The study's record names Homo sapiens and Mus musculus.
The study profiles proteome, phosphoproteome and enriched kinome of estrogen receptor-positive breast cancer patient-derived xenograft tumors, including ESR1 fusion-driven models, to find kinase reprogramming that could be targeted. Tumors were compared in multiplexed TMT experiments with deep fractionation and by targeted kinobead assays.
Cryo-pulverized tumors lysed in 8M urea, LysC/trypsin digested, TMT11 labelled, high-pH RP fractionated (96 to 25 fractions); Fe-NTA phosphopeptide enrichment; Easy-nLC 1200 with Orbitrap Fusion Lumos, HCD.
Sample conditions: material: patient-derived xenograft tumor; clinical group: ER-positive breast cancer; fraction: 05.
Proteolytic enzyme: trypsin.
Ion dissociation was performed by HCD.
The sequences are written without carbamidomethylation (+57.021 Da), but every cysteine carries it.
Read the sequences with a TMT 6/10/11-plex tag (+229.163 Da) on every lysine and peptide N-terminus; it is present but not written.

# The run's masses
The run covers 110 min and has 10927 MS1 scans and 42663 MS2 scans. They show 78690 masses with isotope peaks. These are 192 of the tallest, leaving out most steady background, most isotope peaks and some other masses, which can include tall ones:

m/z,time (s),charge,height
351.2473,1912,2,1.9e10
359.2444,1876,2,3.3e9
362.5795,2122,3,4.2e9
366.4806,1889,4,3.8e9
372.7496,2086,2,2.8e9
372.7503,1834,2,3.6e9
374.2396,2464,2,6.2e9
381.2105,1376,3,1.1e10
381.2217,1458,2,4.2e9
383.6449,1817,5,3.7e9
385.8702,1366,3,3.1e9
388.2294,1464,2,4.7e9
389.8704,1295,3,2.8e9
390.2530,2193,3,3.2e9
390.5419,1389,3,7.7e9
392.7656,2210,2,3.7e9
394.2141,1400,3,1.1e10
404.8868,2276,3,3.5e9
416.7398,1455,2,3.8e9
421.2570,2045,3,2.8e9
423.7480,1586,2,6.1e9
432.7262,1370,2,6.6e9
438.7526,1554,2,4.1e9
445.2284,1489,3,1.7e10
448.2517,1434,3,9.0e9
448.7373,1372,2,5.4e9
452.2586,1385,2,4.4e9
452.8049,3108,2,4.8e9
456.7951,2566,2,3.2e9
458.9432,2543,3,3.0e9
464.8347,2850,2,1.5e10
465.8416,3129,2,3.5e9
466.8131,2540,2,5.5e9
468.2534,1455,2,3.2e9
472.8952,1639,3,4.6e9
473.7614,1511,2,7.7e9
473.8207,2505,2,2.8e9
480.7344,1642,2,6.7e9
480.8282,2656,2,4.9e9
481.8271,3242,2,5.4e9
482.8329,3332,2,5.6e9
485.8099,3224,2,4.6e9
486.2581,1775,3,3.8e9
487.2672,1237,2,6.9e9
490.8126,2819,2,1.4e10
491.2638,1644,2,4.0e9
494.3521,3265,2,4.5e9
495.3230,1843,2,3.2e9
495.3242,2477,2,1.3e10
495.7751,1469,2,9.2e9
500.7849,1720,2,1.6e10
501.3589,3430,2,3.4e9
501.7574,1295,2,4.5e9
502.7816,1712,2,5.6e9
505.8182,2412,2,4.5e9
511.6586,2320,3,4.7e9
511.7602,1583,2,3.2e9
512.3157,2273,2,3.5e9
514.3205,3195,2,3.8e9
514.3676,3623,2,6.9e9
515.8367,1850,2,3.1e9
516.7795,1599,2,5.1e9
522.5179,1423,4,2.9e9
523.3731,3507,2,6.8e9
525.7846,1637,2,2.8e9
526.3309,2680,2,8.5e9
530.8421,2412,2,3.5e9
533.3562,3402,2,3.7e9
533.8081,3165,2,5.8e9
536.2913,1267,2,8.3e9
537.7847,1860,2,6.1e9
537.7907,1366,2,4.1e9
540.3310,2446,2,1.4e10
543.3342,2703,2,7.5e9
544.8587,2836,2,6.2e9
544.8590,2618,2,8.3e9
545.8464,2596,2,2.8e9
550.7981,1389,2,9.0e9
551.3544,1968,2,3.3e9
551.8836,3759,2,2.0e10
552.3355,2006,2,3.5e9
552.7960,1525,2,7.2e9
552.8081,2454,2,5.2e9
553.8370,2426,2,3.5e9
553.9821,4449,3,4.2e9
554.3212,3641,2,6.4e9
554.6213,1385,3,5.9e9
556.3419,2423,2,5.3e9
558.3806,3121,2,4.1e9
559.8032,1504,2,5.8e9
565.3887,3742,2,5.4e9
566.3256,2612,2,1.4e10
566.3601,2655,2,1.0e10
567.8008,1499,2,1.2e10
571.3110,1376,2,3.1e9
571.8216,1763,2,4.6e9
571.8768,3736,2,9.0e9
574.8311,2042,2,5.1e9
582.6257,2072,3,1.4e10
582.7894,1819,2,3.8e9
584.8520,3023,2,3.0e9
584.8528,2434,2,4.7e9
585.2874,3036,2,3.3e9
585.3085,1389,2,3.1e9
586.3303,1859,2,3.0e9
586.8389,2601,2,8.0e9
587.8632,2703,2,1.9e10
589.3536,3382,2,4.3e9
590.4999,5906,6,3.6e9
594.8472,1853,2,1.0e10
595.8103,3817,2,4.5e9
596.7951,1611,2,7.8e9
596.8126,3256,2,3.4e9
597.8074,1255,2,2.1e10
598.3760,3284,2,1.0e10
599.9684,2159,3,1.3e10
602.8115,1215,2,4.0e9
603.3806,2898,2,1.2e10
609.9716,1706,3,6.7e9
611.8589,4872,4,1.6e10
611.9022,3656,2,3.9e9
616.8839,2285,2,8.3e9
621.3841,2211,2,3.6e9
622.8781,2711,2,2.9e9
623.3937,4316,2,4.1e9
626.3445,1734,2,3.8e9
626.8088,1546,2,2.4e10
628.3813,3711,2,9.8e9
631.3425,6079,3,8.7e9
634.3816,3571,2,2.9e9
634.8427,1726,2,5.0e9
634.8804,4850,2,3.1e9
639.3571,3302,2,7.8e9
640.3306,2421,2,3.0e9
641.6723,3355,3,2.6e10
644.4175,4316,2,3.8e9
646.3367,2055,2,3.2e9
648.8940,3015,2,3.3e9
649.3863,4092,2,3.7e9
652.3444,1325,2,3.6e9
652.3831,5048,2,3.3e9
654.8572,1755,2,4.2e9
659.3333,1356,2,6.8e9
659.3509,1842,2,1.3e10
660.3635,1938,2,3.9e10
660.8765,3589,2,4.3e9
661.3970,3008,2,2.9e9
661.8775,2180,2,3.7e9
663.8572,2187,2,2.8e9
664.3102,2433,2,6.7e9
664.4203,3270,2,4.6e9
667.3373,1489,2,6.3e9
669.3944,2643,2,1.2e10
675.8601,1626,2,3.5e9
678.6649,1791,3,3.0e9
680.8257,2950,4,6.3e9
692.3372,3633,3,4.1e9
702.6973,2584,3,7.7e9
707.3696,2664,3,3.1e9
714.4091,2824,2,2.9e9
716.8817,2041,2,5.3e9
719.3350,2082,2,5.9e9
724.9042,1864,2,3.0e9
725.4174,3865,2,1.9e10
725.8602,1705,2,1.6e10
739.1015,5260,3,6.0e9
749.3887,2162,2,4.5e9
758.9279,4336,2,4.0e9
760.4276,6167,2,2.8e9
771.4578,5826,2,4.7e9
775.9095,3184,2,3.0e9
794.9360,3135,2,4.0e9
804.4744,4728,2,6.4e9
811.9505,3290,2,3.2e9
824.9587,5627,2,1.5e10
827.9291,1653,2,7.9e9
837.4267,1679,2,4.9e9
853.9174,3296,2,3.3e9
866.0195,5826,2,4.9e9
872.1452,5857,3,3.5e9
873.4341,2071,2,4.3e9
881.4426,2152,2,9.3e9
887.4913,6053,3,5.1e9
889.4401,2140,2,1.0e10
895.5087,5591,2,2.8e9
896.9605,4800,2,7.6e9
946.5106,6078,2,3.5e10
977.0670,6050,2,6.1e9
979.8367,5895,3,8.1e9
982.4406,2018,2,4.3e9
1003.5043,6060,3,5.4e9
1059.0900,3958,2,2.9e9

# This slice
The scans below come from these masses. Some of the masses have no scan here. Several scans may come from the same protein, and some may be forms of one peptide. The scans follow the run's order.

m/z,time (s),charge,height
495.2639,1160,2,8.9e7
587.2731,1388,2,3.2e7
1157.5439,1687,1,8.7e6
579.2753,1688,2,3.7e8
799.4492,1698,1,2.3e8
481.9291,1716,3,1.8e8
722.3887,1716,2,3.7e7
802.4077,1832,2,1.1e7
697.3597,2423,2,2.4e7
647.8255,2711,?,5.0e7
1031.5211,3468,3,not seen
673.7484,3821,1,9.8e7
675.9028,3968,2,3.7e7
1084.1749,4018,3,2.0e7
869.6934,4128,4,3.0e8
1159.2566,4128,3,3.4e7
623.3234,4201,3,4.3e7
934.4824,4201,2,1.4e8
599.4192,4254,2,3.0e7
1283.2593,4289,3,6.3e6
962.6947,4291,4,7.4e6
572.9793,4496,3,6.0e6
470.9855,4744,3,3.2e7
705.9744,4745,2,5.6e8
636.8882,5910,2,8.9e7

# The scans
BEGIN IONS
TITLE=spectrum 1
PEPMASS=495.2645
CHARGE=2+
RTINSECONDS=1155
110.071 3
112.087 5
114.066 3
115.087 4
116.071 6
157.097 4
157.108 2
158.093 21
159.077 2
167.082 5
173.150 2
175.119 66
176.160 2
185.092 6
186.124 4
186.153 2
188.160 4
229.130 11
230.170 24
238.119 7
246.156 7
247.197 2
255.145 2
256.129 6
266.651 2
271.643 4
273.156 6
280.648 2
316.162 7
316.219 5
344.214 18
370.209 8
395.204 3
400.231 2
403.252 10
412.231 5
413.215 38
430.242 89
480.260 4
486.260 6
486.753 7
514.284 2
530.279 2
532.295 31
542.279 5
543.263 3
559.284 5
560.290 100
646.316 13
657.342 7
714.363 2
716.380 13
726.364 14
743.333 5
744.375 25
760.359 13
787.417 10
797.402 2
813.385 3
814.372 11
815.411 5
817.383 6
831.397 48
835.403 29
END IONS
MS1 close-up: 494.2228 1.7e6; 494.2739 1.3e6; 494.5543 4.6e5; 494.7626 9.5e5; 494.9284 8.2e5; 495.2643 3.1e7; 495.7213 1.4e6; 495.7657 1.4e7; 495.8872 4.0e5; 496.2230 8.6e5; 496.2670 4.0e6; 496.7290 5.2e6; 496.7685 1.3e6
Fragment annotation:
R-17 immonium 112.087
PS-28 internal 157.097
y1-18 157.108
y1-17 158.093
SA internal 159.077
PS-18 internal 167.082
y1 175.119
PS internal 185.092
y2-17 229.130
intact tag 230.170
PSA-18 internal 238.119
y2 246.156
PSA internal 256.129
y3-17 316.162
a1 316.219
b1 344.214
a2 403.252
y4-18 412.231
y4-17 413.215
y4 430.242
precursor-18^2 486.260
precursor-17^2 486.753
a3 532.295
b3-18 542.279
b3-17 543.263
y5 559.284
b3 560.290
y6 646.316
b4 657.342
a5 716.380
b5-18 726.364
b5 744.375
a6 787.417
b6-18 797.402
b6 815.411
What it could be:
- NSEPSAR, 99%
Protein: Septin-9 (SEPTIN9, Q9UHD8)

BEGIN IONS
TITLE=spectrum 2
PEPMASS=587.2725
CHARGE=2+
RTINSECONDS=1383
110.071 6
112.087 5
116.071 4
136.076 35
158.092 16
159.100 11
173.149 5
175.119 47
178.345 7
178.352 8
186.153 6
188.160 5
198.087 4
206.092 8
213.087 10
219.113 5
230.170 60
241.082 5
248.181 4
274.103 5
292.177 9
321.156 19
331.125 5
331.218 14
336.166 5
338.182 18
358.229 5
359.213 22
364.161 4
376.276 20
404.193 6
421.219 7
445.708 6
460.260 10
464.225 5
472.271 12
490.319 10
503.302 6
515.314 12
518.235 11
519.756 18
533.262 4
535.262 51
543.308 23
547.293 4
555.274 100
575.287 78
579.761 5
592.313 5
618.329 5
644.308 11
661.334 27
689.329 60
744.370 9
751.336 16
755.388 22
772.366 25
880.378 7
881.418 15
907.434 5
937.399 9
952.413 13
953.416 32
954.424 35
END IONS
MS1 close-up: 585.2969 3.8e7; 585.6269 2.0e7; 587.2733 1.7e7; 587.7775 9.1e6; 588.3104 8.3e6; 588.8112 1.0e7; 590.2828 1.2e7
Fragment annotation:
R-17 immonium 112.087
Y immonium 136.076
y1-17 158.092
y1 175.119
intact tag 230.170
y2-17 321.156
TDN internal 331.125
a1 331.218
y2 338.182
b1 359.213
y3-64 421.219
b2 460.260
y4-64 535.262
a3 547.293
precursor-64^2 555.274
b3 575.287
a4 661.334
b4 689.329
y6-64 751.336
b5-64 772.366
What it could be:
- ETDNM[Oxidation]YR, 99%
Protein: Na(+)/H(+) exchange regulatory cofactor NHE-RF3 (PDZK1, Q5T2W1) (or a close relative)

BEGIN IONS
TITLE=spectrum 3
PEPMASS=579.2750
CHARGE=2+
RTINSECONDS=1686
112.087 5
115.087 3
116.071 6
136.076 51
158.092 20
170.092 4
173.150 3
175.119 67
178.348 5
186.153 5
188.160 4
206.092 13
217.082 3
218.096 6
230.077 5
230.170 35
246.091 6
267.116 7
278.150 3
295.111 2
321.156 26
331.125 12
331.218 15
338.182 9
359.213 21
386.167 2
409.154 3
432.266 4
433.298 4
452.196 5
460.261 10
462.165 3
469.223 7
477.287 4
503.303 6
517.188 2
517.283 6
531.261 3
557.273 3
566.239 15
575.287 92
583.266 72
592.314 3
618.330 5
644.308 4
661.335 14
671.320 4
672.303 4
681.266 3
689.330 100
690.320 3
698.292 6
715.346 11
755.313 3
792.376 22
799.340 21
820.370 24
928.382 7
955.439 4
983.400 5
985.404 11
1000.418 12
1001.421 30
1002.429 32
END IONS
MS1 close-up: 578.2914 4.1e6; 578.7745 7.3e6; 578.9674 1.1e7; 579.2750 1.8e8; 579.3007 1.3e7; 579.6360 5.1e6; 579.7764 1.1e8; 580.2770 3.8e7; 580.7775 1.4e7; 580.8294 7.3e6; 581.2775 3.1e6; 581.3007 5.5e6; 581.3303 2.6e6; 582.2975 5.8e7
Relative to scan 2, the neutral mass is about 16.00 Da lighter. Recurring here: scan 2's b1, b2, b3, b4, y1 and y2.
Fragment annotation:
R-17 immonium 112.087
Y immonium 136.076
y1-17 158.092
y1 175.119
TD internal 217.082
NM-28 internal 218.096
DN internal 230.077
intact tag 230.170
NM internal 246.091
MY-28 internal 267.116
MY internal 295.111
y2-17 321.156
TDN internal 331.125
a1 331.218
y2 338.182
b1 359.213
NMY internal 409.154
a2 432.266
y3-17 452.196
b2 460.261
TDNM internal 462.165
y3 469.223
b3-18 557.273
y4-17 566.239
b3 575.287
y4 583.266
a4 661.335
b4-18 671.320
b4-17 672.303
y5-17 681.266
b4 689.330
y5 698.292
a5 792.376
y6 799.340
b5 820.370
What it could be:
- ETDNMYR, 99%
Protein: Na(+)/H(+) exchange regulatory cofactor NHE-RF3 (PDZK1, Q5T2W1) (or a close relative)

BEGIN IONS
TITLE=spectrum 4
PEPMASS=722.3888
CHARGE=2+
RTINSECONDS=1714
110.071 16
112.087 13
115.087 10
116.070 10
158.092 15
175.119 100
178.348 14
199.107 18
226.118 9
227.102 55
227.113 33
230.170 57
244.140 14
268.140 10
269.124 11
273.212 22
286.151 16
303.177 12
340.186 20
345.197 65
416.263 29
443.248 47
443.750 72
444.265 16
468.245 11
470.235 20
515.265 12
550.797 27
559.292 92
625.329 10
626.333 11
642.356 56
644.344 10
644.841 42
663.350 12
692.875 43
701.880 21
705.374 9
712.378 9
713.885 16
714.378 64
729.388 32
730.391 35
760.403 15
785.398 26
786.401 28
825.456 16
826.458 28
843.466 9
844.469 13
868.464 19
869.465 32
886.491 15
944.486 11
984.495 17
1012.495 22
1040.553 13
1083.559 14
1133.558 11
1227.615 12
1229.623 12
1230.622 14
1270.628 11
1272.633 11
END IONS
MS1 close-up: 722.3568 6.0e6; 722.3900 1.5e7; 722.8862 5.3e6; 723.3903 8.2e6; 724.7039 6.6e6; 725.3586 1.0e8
Fragment annotation:
R-17 immonium 112.087
y1-17 158.092
y1 175.119
intact tag 230.170
y2-17 286.151
y2 303.177
PEI internal 340.186
b1 345.197
y3 416.263
y7^2 443.248
b2 444.265
PEIQ internal 468.245
SRPE internal 470.235
b3 559.292
y5-17 625.329
b9-18^2 626.333
y5 642.356
b5-17 785.398
y7-17 868.464
What it could be:
- DVDSRPEIQR, 99%
Protein: CKLF-like MARVEL transmembrane domain-containing protein 4 (CMTM4, Q8IZR5)

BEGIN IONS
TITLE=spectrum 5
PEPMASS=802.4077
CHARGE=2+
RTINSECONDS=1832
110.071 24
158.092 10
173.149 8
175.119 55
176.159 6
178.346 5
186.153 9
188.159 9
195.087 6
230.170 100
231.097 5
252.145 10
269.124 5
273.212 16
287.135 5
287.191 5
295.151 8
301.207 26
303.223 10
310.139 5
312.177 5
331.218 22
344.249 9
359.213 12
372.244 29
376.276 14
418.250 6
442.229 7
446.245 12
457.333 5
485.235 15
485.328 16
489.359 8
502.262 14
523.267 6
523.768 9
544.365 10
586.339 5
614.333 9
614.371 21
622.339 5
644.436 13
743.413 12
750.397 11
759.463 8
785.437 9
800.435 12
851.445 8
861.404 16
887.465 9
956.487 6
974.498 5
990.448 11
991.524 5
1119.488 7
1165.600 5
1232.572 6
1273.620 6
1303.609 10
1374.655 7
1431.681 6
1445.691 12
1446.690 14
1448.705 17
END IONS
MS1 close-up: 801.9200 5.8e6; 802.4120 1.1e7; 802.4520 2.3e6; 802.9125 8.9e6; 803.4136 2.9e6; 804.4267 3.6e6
Fragment annotation:
y1-17 158.092
y1 175.119
intact tag 230.170
TE internal 231.097
a1 273.212
y2-17 287.135
b1 301.207
a2 344.249
b2 372.244
a3 457.333
y4-17 485.235
b3 485.328
y4 502.262
b4 614.371
b5 743.413
b6 800.435
y8 861.404
b7 887.465
b8-18 956.487
b8 974.498
y9 990.448
y10 1119.488
y11 1232.572
y12 1303.609
What it could be:
- AALEEGSSQPTER, 99%
Protein: Gamma-tubulin complex component 6 (TUBGCP6, Q96RT7)

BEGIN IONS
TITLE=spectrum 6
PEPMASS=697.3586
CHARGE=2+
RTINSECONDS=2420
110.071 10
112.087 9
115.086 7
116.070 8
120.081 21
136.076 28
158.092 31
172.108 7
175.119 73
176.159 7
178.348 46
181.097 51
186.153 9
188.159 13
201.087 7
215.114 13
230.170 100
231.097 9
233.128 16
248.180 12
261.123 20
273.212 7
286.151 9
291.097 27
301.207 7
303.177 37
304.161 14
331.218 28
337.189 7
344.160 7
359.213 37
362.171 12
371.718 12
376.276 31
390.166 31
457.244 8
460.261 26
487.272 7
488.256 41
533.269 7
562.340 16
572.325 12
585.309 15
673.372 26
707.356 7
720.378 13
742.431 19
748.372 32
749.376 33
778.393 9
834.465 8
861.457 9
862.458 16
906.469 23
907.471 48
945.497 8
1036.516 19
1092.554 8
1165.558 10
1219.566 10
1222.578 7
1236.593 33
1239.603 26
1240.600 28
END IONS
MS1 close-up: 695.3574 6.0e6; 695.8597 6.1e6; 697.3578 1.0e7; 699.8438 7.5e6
Fragment annotation:
R-17 immonium 112.087
Y immonium 136.076
y1-17 158.092
y1 175.119
y2-17 215.114
intact tag 230.170
y3-17 286.151
y3 303.177
a1 331.218
b1 359.213
EPY internal 390.166
a2 460.261
b2 488.256
y5 533.269
b3 585.309
a4 720.378
b4 748.372
b5 861.457
y8 906.469
What it could be:
- EEPYLTEAGR, 99%
Protein: Gamma-tubulin complex component 6 (TUBGCP6, Q96RT7)

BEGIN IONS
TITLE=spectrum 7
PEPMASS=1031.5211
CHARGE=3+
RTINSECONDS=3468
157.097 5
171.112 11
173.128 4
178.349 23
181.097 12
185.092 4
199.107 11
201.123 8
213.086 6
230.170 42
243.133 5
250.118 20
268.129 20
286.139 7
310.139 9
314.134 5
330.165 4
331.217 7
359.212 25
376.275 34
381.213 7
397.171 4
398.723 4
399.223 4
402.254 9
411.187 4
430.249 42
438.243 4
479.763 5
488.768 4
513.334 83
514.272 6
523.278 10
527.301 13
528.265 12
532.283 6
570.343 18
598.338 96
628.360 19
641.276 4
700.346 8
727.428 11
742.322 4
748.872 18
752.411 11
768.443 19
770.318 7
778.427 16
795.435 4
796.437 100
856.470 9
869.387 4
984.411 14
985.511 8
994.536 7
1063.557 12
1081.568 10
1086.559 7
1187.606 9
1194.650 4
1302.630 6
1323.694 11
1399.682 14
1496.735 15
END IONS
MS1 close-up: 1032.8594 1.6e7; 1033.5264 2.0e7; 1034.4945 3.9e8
Fragment annotation:
SP-28 internal 157.097
PT-28 internal 171.112
SL-28 internal 173.128
PT-18 internal 181.097
SP internal 185.092
PT internal 199.107
SL internal 201.123
PD internal 213.086
intact tag 230.170
LE internal 243.133
PTS-18 internal 268.129
PTS internal 286.139
PPD internal 310.139
PDT internal 314.134
SLE internal 330.165
a1 331.217
b1 359.212
y1 376.275
SPPD internal 397.171
PTSL internal 399.223
a2 402.254
PPDT internal 411.187
b2 430.249
y2 513.334
b3 527.301
PTSLE internal 528.265
a4 570.343
b4 598.338
y3 628.360
PPDTTE internal 641.276
y10^2 700.346
y4 727.428
y11^2 748.872
a6 768.443
b6-18 778.427
b6 796.437
y5 856.470
y6 985.511
b8 994.536
b9-18 1063.557
b9 1081.568
y7 1086.559
y8 1187.606
b10 1194.650
y9 1302.630
b11 1323.694
y10 1399.682
y11 1496.735
What it could be:
- EAPAPTPTSLEVSSPPDTTEEVDHK, 99%
Protein: Na(+)/H(+) exchange regulatory cofactor NHE-RF3 (PDZK1, Q5T2W1)

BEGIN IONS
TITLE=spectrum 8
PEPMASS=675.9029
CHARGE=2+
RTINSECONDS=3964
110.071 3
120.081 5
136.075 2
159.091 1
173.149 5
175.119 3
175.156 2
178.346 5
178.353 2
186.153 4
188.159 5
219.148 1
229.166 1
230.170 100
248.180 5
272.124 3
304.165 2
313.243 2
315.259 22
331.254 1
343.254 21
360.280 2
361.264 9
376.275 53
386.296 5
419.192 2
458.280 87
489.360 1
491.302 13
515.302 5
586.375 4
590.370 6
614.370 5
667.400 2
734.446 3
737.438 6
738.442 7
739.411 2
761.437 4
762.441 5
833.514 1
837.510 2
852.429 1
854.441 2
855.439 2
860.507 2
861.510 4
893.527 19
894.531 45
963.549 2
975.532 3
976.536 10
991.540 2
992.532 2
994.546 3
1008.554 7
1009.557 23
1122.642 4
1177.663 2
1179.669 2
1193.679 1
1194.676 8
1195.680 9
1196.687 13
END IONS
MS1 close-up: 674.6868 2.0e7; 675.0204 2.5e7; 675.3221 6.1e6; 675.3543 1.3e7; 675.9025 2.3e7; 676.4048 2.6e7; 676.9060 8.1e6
Fragment annotation:
F immonium 120.081
intact tag 230.170
N[Deamidated]GV internal 272.124
GVF internal 304.165
a1 315.259
b1 343.254
y1 376.275
N[Deamidated]GVF internal 419.192
b2 458.280
y2 491.302
b3 515.302
a4 586.375
y3 590.370
b4 614.370
y4 737.438
b5 761.437
b6 860.507
y6 893.527
b7 975.532
y7 1008.554
What it could be:
- IN[Deamidated]GVFVDK, 99%
Protein: Na(+)/H(+) exchange regulatory cofactor NHE-RF3 (PDZK1, Q5T2W1)

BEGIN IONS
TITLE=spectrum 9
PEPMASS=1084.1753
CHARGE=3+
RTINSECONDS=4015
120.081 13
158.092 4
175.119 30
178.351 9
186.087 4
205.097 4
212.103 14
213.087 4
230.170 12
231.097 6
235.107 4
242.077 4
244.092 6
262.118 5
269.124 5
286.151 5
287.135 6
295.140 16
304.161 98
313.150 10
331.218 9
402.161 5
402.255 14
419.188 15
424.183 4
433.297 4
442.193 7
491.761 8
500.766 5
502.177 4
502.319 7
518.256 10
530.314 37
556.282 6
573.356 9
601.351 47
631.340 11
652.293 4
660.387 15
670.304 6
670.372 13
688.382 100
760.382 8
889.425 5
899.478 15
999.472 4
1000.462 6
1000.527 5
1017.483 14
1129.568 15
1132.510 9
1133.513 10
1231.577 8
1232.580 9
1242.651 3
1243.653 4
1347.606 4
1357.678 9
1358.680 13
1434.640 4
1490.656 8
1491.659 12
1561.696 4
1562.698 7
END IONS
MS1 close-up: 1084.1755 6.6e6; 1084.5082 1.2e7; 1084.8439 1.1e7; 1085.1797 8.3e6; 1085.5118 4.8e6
Fragment annotation:
F immonium 120.081
y1-17 158.092
y1 175.119
GGA internal 186.087
FG internal 205.097
PN internal 212.103
TE-18 internal 213.087
intact tag 230.170
TE internal 231.097
DQ internal 244.092
FGG internal 262.118
y2-18 286.151
y2-17 287.135
PNT-18 internal 295.140
y2 304.161
PNT internal 313.150
b1 331.218
y3-17 402.161
b2 402.255
y3 419.188
PNTE internal 442.193
DQEE internal 502.177
a3 502.319
y4 518.256
b3 530.314
a4 573.356
b4 601.351
y5 631.340
a5 660.387
PNTELD internal 670.304
b5-18 670.372
b5 688.382
y6 760.382
y7 889.425
b7 899.478
y8-18 999.472
y8-17 1000.462
b8 1000.527
y8 1017.483
b9 1129.568
y9 1132.510
y9 13C 1133.513
y10 1231.577
y10 13C 1232.580
b10 1242.651
b10 13C 1243.653
b11 1357.678
b11 13C 1358.680
y13 1490.656
y13 13C 1491.659
y14 1561.696
y14 13C 1562.698
What it could be:
- TAQASPNTELDFGGAAGSDVDQEEIVDER, 99%
Protein: E3 ubiquitin-protein ligase RNF14 (RNF14, Q9UBS8)

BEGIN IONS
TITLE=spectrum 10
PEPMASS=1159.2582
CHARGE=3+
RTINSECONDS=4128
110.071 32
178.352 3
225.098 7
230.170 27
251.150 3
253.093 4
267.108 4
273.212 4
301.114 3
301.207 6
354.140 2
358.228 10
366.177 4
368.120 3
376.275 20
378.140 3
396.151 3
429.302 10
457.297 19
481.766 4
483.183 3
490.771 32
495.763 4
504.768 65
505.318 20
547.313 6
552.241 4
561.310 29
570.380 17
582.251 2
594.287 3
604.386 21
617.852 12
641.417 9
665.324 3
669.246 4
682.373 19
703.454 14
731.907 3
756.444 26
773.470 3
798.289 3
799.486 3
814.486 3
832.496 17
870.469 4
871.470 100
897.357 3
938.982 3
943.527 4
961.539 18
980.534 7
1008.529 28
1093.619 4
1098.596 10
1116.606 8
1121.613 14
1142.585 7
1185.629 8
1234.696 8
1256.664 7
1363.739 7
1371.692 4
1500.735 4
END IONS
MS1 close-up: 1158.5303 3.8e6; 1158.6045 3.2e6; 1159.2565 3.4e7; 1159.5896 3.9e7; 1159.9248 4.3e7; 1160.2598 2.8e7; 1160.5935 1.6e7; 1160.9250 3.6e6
Fragment annotation:
H immonium 110.071
SH internal 225.098
intact tag 230.170
HL internal 251.150
DH internal 253.093
HE internal 267.108
a1 273.212
NGE internal 301.114
b1 301.207
SHE internal 354.140
b2 358.228
DHL internal 366.177
DDH internal 368.120
y1 376.275
HEE-18 internal 378.140
HEE internal 396.151
a3 429.302
b3 457.297
SHEE internal 483.183
b8-18^2 495.763
b8^2 504.768
y2 505.318
b9^2 561.310
b4 570.380
y3 604.386
b10^2 617.852
b5 641.417
b11^2 682.373
y4 703.454
b12^2 731.907
b6 756.444
y5-18 814.486
y5 832.496
b7 871.470
b16^2 938.982
y6-18 943.527
y6 961.539
a8 980.534
b8 1008.529
a9 1093.619
y7 1098.596
b9 1121.613
y8 1185.629
b10 1234.696
y9 1256.664
b11 1363.739
y10 1371.692
y11 1500.735
What it could be:
- AGVLADDHLIEVNGENVEDASHEEVVEK, 99%
Protein: Na(+)/H(+) exchange regulatory cofactor NHE-RF3 (PDZK1, Q5T2W1) (or a close relative)

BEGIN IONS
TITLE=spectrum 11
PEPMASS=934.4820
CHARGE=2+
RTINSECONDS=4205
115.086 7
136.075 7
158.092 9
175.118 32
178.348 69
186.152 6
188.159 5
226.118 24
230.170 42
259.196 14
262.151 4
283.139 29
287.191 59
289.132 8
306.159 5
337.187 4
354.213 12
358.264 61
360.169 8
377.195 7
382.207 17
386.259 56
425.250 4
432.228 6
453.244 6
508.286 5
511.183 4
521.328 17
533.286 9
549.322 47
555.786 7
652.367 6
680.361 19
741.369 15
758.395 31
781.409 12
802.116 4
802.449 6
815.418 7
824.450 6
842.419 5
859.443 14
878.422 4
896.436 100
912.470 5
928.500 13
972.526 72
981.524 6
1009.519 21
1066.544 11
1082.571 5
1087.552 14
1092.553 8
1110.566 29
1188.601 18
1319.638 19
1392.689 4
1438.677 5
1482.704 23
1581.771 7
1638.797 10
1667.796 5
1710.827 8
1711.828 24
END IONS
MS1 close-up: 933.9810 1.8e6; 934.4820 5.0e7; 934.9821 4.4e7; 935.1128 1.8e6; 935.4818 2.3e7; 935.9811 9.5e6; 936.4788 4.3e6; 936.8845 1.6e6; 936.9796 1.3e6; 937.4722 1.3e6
Fragment annotation:
Y immonium 136.075
y1-17 158.092
y1 175.118
PQ internal 226.118
intact tag 230.170
a1 259.196
PQG internal 283.139
b1 287.191
y2-17 289.132
y2 306.159
a2 358.264
y3-17 360.169
y3 377.195
PQGV internal 382.207
b2 386.259
PQGVA internal 453.244
YMTD internal 511.183
a3 521.328
y5 533.286
b3 549.322
a4 652.367
b4 680.361
y7-17 741.369
y7 758.395
b5 781.409
y8-17 842.419
y8 859.443
b6-18 878.422
b6 896.436
y9 972.526
a7 981.524
b7 1009.519
a8 1082.571
y10 1087.552
b8-18 1092.553
b8 1110.566
y11 1188.601
y12 1319.638
b11 1392.689
y13 1482.704
y14 1581.771
What it could be:
- GVYMTDITPQGVAMR, 99%
Protein: Na(+)/H(+) exchange regulatory cofactor NHE-RF3 (PDZK1, Q5T2W1) (or a close relative)

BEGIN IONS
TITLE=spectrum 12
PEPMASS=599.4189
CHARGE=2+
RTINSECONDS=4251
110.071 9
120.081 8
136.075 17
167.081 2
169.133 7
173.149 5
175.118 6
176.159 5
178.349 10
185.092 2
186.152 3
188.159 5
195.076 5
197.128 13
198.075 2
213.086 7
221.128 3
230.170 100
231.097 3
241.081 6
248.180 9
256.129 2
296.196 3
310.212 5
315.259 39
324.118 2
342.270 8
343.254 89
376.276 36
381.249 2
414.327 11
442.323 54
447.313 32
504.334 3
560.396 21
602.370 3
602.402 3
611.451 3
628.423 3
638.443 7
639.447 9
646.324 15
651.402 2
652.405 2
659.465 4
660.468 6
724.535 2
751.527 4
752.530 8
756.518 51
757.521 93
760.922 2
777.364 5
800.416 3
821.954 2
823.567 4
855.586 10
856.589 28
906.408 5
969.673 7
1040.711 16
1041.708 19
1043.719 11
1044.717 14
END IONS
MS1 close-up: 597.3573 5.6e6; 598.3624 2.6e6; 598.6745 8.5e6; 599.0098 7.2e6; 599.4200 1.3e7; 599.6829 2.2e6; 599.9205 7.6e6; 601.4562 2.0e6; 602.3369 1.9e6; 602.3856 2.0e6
Fragment annotation:
VP-28 internal 169.133
VP internal 197.128
intact tag 230.170
VPV internal 296.196
PVI internal 310.212
a1 315.259
b1 343.254
y1 376.276
PVIA internal 381.249
a2 414.327
b2 442.323
y2 447.313
y3 560.396
b4 638.443
y4 659.465
b5 751.527
y5 756.518
y6 855.586
What it could be:
- IVPVIAK, 99%
Protein: Septin-9 (SEPTIN9, Q9UHD8) (or a close relative)

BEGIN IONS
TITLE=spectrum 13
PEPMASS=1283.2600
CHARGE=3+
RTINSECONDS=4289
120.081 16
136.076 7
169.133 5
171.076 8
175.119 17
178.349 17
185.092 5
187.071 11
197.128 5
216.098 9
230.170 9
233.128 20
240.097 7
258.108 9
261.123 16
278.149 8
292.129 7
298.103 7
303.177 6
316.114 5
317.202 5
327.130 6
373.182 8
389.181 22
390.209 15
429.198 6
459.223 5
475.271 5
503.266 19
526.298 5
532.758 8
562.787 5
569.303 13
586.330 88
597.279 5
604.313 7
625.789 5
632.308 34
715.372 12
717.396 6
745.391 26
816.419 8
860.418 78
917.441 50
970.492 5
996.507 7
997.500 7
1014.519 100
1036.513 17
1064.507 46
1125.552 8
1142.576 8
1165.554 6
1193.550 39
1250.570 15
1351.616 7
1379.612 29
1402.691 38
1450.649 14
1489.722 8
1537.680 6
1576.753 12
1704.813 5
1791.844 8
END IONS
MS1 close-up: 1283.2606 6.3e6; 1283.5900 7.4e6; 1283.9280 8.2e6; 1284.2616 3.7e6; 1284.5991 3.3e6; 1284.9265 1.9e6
Fragment annotation:
F immonium 120.081
Y immonium 136.076
PV-28 internal 169.133
y1 175.119
SP internal 185.092
GE internal 187.071
PV internal 197.128
SQ internal 216.098
intact tag 230.170
PY-28 internal 233.128
GEA-18 internal 240.097
GEA internal 258.108
PY internal 261.123
YQ internal 292.129
GEE-18 internal 298.103
y2 303.177
GEE internal 316.114
b1 317.202
y3-17 373.182
PYQ internal 389.181
y3 390.209
GEEL internal 429.198
a3 475.271
b3 503.266
y10-18^2 562.787
y5-17 569.303
y5 586.330
a4 604.313
b4 632.308
y6 715.372
a5 717.396
b5 745.391
y7 816.419
b6 860.418
b7 917.441
y9-18 996.507
y9-17 997.500
y9 1014.519
a8 1036.513
b8 1064.507
y10-17 1125.552
y10 1142.576
a9 1165.554
b9 1193.550
b10 1250.570
a11 1351.616
b11 1379.612
y12 1402.691
b12 1450.649
y13 1489.722
b13 1537.680
y14 1576.753
y16 1704.813
y17 1791.844
What it could be:
- SGEELDGFEGEASSTSMISGASSPYQPTTEPVSQR, 99%
Protein: CKLF-like MARVEL transmembrane domain-containing protein 4 (CMTM4, Q8IZR5)

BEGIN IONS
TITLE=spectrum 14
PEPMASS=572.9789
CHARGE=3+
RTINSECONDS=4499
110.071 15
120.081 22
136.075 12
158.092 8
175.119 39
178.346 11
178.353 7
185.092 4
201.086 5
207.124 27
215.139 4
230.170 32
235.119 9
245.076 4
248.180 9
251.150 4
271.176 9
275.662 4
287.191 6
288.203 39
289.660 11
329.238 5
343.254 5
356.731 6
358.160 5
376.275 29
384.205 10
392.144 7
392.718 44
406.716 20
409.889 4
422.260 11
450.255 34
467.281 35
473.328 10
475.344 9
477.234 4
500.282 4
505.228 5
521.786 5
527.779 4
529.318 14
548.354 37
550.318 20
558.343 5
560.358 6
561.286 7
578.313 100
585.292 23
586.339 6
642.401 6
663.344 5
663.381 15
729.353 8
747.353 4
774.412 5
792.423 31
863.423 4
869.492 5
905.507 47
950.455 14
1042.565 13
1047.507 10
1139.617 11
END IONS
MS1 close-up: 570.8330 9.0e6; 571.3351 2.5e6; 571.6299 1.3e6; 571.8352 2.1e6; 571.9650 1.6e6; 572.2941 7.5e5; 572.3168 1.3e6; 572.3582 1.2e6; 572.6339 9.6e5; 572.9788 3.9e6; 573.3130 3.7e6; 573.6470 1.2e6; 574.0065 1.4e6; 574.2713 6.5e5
Fragment annotation:
H immonium 110.071
F immonium 120.081
Y immonium 136.075
y1-17 158.092
y1 175.119
PH-28 internal 207.124
intact tag 230.170
PH internal 235.119
ED internal 245.076
HL internal 251.150
y2-17 271.176
b1 287.191
y2 288.203
LED internal 358.160
EDF internal 392.144
b5^2 406.716
a2 422.260
b2 450.255
LEDF internal 505.228
y8^2 521.786
b7^2 527.779
y4 548.354
a3 550.318
b3-17 561.286
b3 578.313
b8^2 585.292
y5 663.381
y6-18 774.412
y6 792.423
y7 905.507
y8 1042.565
y9 1139.617
What it could be:
- GYQPHLEDFLLR, 99%
Protein: Gamma-tubulin complex component 6 (TUBGCP6, Q96RT7)

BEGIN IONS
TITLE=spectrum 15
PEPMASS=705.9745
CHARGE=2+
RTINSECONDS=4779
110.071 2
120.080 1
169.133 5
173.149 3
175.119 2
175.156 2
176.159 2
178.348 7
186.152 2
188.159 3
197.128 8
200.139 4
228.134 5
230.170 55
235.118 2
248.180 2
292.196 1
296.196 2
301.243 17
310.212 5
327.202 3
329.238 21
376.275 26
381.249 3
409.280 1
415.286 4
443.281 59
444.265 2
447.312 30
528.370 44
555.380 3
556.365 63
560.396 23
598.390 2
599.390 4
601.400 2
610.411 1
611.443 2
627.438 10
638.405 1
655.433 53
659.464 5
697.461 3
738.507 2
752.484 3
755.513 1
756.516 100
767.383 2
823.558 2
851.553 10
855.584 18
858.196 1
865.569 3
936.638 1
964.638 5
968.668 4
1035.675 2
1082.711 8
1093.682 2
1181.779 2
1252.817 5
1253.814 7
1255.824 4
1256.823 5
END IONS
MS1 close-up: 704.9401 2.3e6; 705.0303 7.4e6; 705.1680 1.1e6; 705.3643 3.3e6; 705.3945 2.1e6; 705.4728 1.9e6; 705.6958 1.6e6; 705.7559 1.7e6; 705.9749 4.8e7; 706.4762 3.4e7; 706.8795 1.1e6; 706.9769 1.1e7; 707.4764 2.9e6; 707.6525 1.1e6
Against scan 12, this peptide measures about 213.11 Da heavier. Recurring here: scan 12's y1, y2, y3, y4, y5 and y6. Shifted by that mass: that scan's b1 to 556.365 (b3 here), b2 to 655.433 (b4 here), b4 to 851.553 (b6 here), b5 to 964.638 (b7 here).
Fragment annotation:
VP-28 internal 169.133
VP internal 197.128
NI-28 internal 200.139
NI internal 228.134
intact tag 230.170
VPV internal 296.196
a1 301.243
IVP internal 310.212
NIV internal 327.202
b1 329.238
y1 376.275
PVIA internal 381.249
IVPV internal 409.280
a2 415.286
b2 443.281
y2 447.312
a3 528.370
b3 556.365
y3 560.396
a4 627.438
b4-17 638.405
b4 655.433
y4 659.464
precursor-17^2 697.461
b5 752.484
y5 756.516
a6 823.558
b6 851.553
y6 855.584
a7 936.638
b7 964.638
y7 968.668
b8 1035.675
y8 1082.711
What it could be:
- VNIVPVIAK, 99%
Protein: Septin-9 (SEPTIN9, Q9UHD8) (or a close relative)

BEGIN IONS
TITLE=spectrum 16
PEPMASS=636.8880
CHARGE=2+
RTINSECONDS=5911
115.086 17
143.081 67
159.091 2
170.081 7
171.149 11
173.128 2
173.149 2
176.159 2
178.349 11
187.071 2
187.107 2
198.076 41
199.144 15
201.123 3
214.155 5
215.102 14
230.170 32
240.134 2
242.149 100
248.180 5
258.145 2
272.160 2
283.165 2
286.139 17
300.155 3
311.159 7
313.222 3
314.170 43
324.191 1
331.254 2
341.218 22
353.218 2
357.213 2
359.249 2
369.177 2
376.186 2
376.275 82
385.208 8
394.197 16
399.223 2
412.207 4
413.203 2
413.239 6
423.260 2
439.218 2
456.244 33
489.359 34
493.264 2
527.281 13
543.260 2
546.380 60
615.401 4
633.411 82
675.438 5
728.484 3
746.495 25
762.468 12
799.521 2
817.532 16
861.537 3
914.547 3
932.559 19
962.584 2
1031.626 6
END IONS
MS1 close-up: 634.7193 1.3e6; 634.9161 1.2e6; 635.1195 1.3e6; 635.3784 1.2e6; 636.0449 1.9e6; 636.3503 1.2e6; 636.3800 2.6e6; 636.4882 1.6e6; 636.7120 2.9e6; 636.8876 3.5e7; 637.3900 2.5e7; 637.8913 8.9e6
Fragment annotation: nothing assigned
What it could be: unidentified

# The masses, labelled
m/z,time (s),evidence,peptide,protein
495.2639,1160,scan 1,NSEPSAR,SEPTIN9
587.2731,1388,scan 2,ETDNM[Oxidation]YR,PDZK1 (or a close relative)
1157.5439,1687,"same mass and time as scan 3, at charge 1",ETDNMYR,PDZK1 (or a close relative)
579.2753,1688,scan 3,ETDNMYR,PDZK1 (or a close relative)
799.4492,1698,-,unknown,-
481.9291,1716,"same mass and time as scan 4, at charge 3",DVDSRPEIQR,CMTM4
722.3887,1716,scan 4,DVDSRPEIQR,CMTM4
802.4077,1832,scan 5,AALEEGSSQPTER,TUBGCP6
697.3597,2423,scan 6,EEPYLTEAGR,TUBGCP6
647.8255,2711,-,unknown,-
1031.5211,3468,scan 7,EAPAPTPTSLEVSSPPDTTEEVDHK,PDZK1
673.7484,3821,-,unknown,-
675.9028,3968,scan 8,IN[Deamidated]GVFVDK,PDZK1
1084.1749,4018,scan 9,TAQASPNTELDFGGAAGSDVDQEEIVDER,RNF14
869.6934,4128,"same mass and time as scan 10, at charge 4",AGVLADDHLIEVNGENVEDASHEEVVEK,PDZK1 (or a close relative)
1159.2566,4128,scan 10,AGVLADDHLIEVNGENVEDASHEEVVEK,PDZK1 (or a close relative)
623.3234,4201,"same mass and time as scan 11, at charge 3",GVYMTDITPQGVAMR,PDZK1 (or a close relative)
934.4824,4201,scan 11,GVYMTDITPQGVAMR,PDZK1 (or a close relative)
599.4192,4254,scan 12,IVPVIAK,SEPTIN9 (or a close relative)
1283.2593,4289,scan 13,SGEELDGFEGEASSTSMISGASSPYQPTTEPVSQR,CMTM4
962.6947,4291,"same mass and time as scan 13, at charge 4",SGEELDGFEGEASSTSMISGASSPYQPTTEPVSQR,CMTM4
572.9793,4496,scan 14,GYQPHLEDFLLR,TUBGCP6
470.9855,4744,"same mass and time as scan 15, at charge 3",VNIVPVIAK,SEPTIN9 (or a close relative)
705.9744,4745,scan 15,VNIVPVIAK,SEPTIN9 (or a close relative)
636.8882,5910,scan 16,unknown,-

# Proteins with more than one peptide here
- Scans 1, 12 and 15: 3 peptides of Septin-9 (SEPTIN9, Q9UHD8). These scans cover residues 70-76 and 437-445 of its 586 residues. 2 of the peptides could also come from a close relative.
- Scans 2, 3, 7, 8, 10 and 11: 5 peptides of Na(+)/H(+) exchange regulatory cofactor NHE-RF3 (PDZK1, Q5T2W1). These scans cover residues 58-65, 157-199, 323-329 and 351-375 of its 519 residues. 3 of the peptides could also come from a close relative.
- Scans 4 and 13: 2 peptides of CKLF-like MARVEL transmembrane domain-containing protein 4 (CMTM4, Q8IZR5). These scans cover residues 3-37 and 196-205 of its 234 residues.
- Scans 5, 6 and 14: 3 peptides of Gamma-tubulin complex component 6 (TUBGCP6, Q96RT7). These scans cover residues 308-317, 1012-1024 and 1798-1809 of its 1819 residues.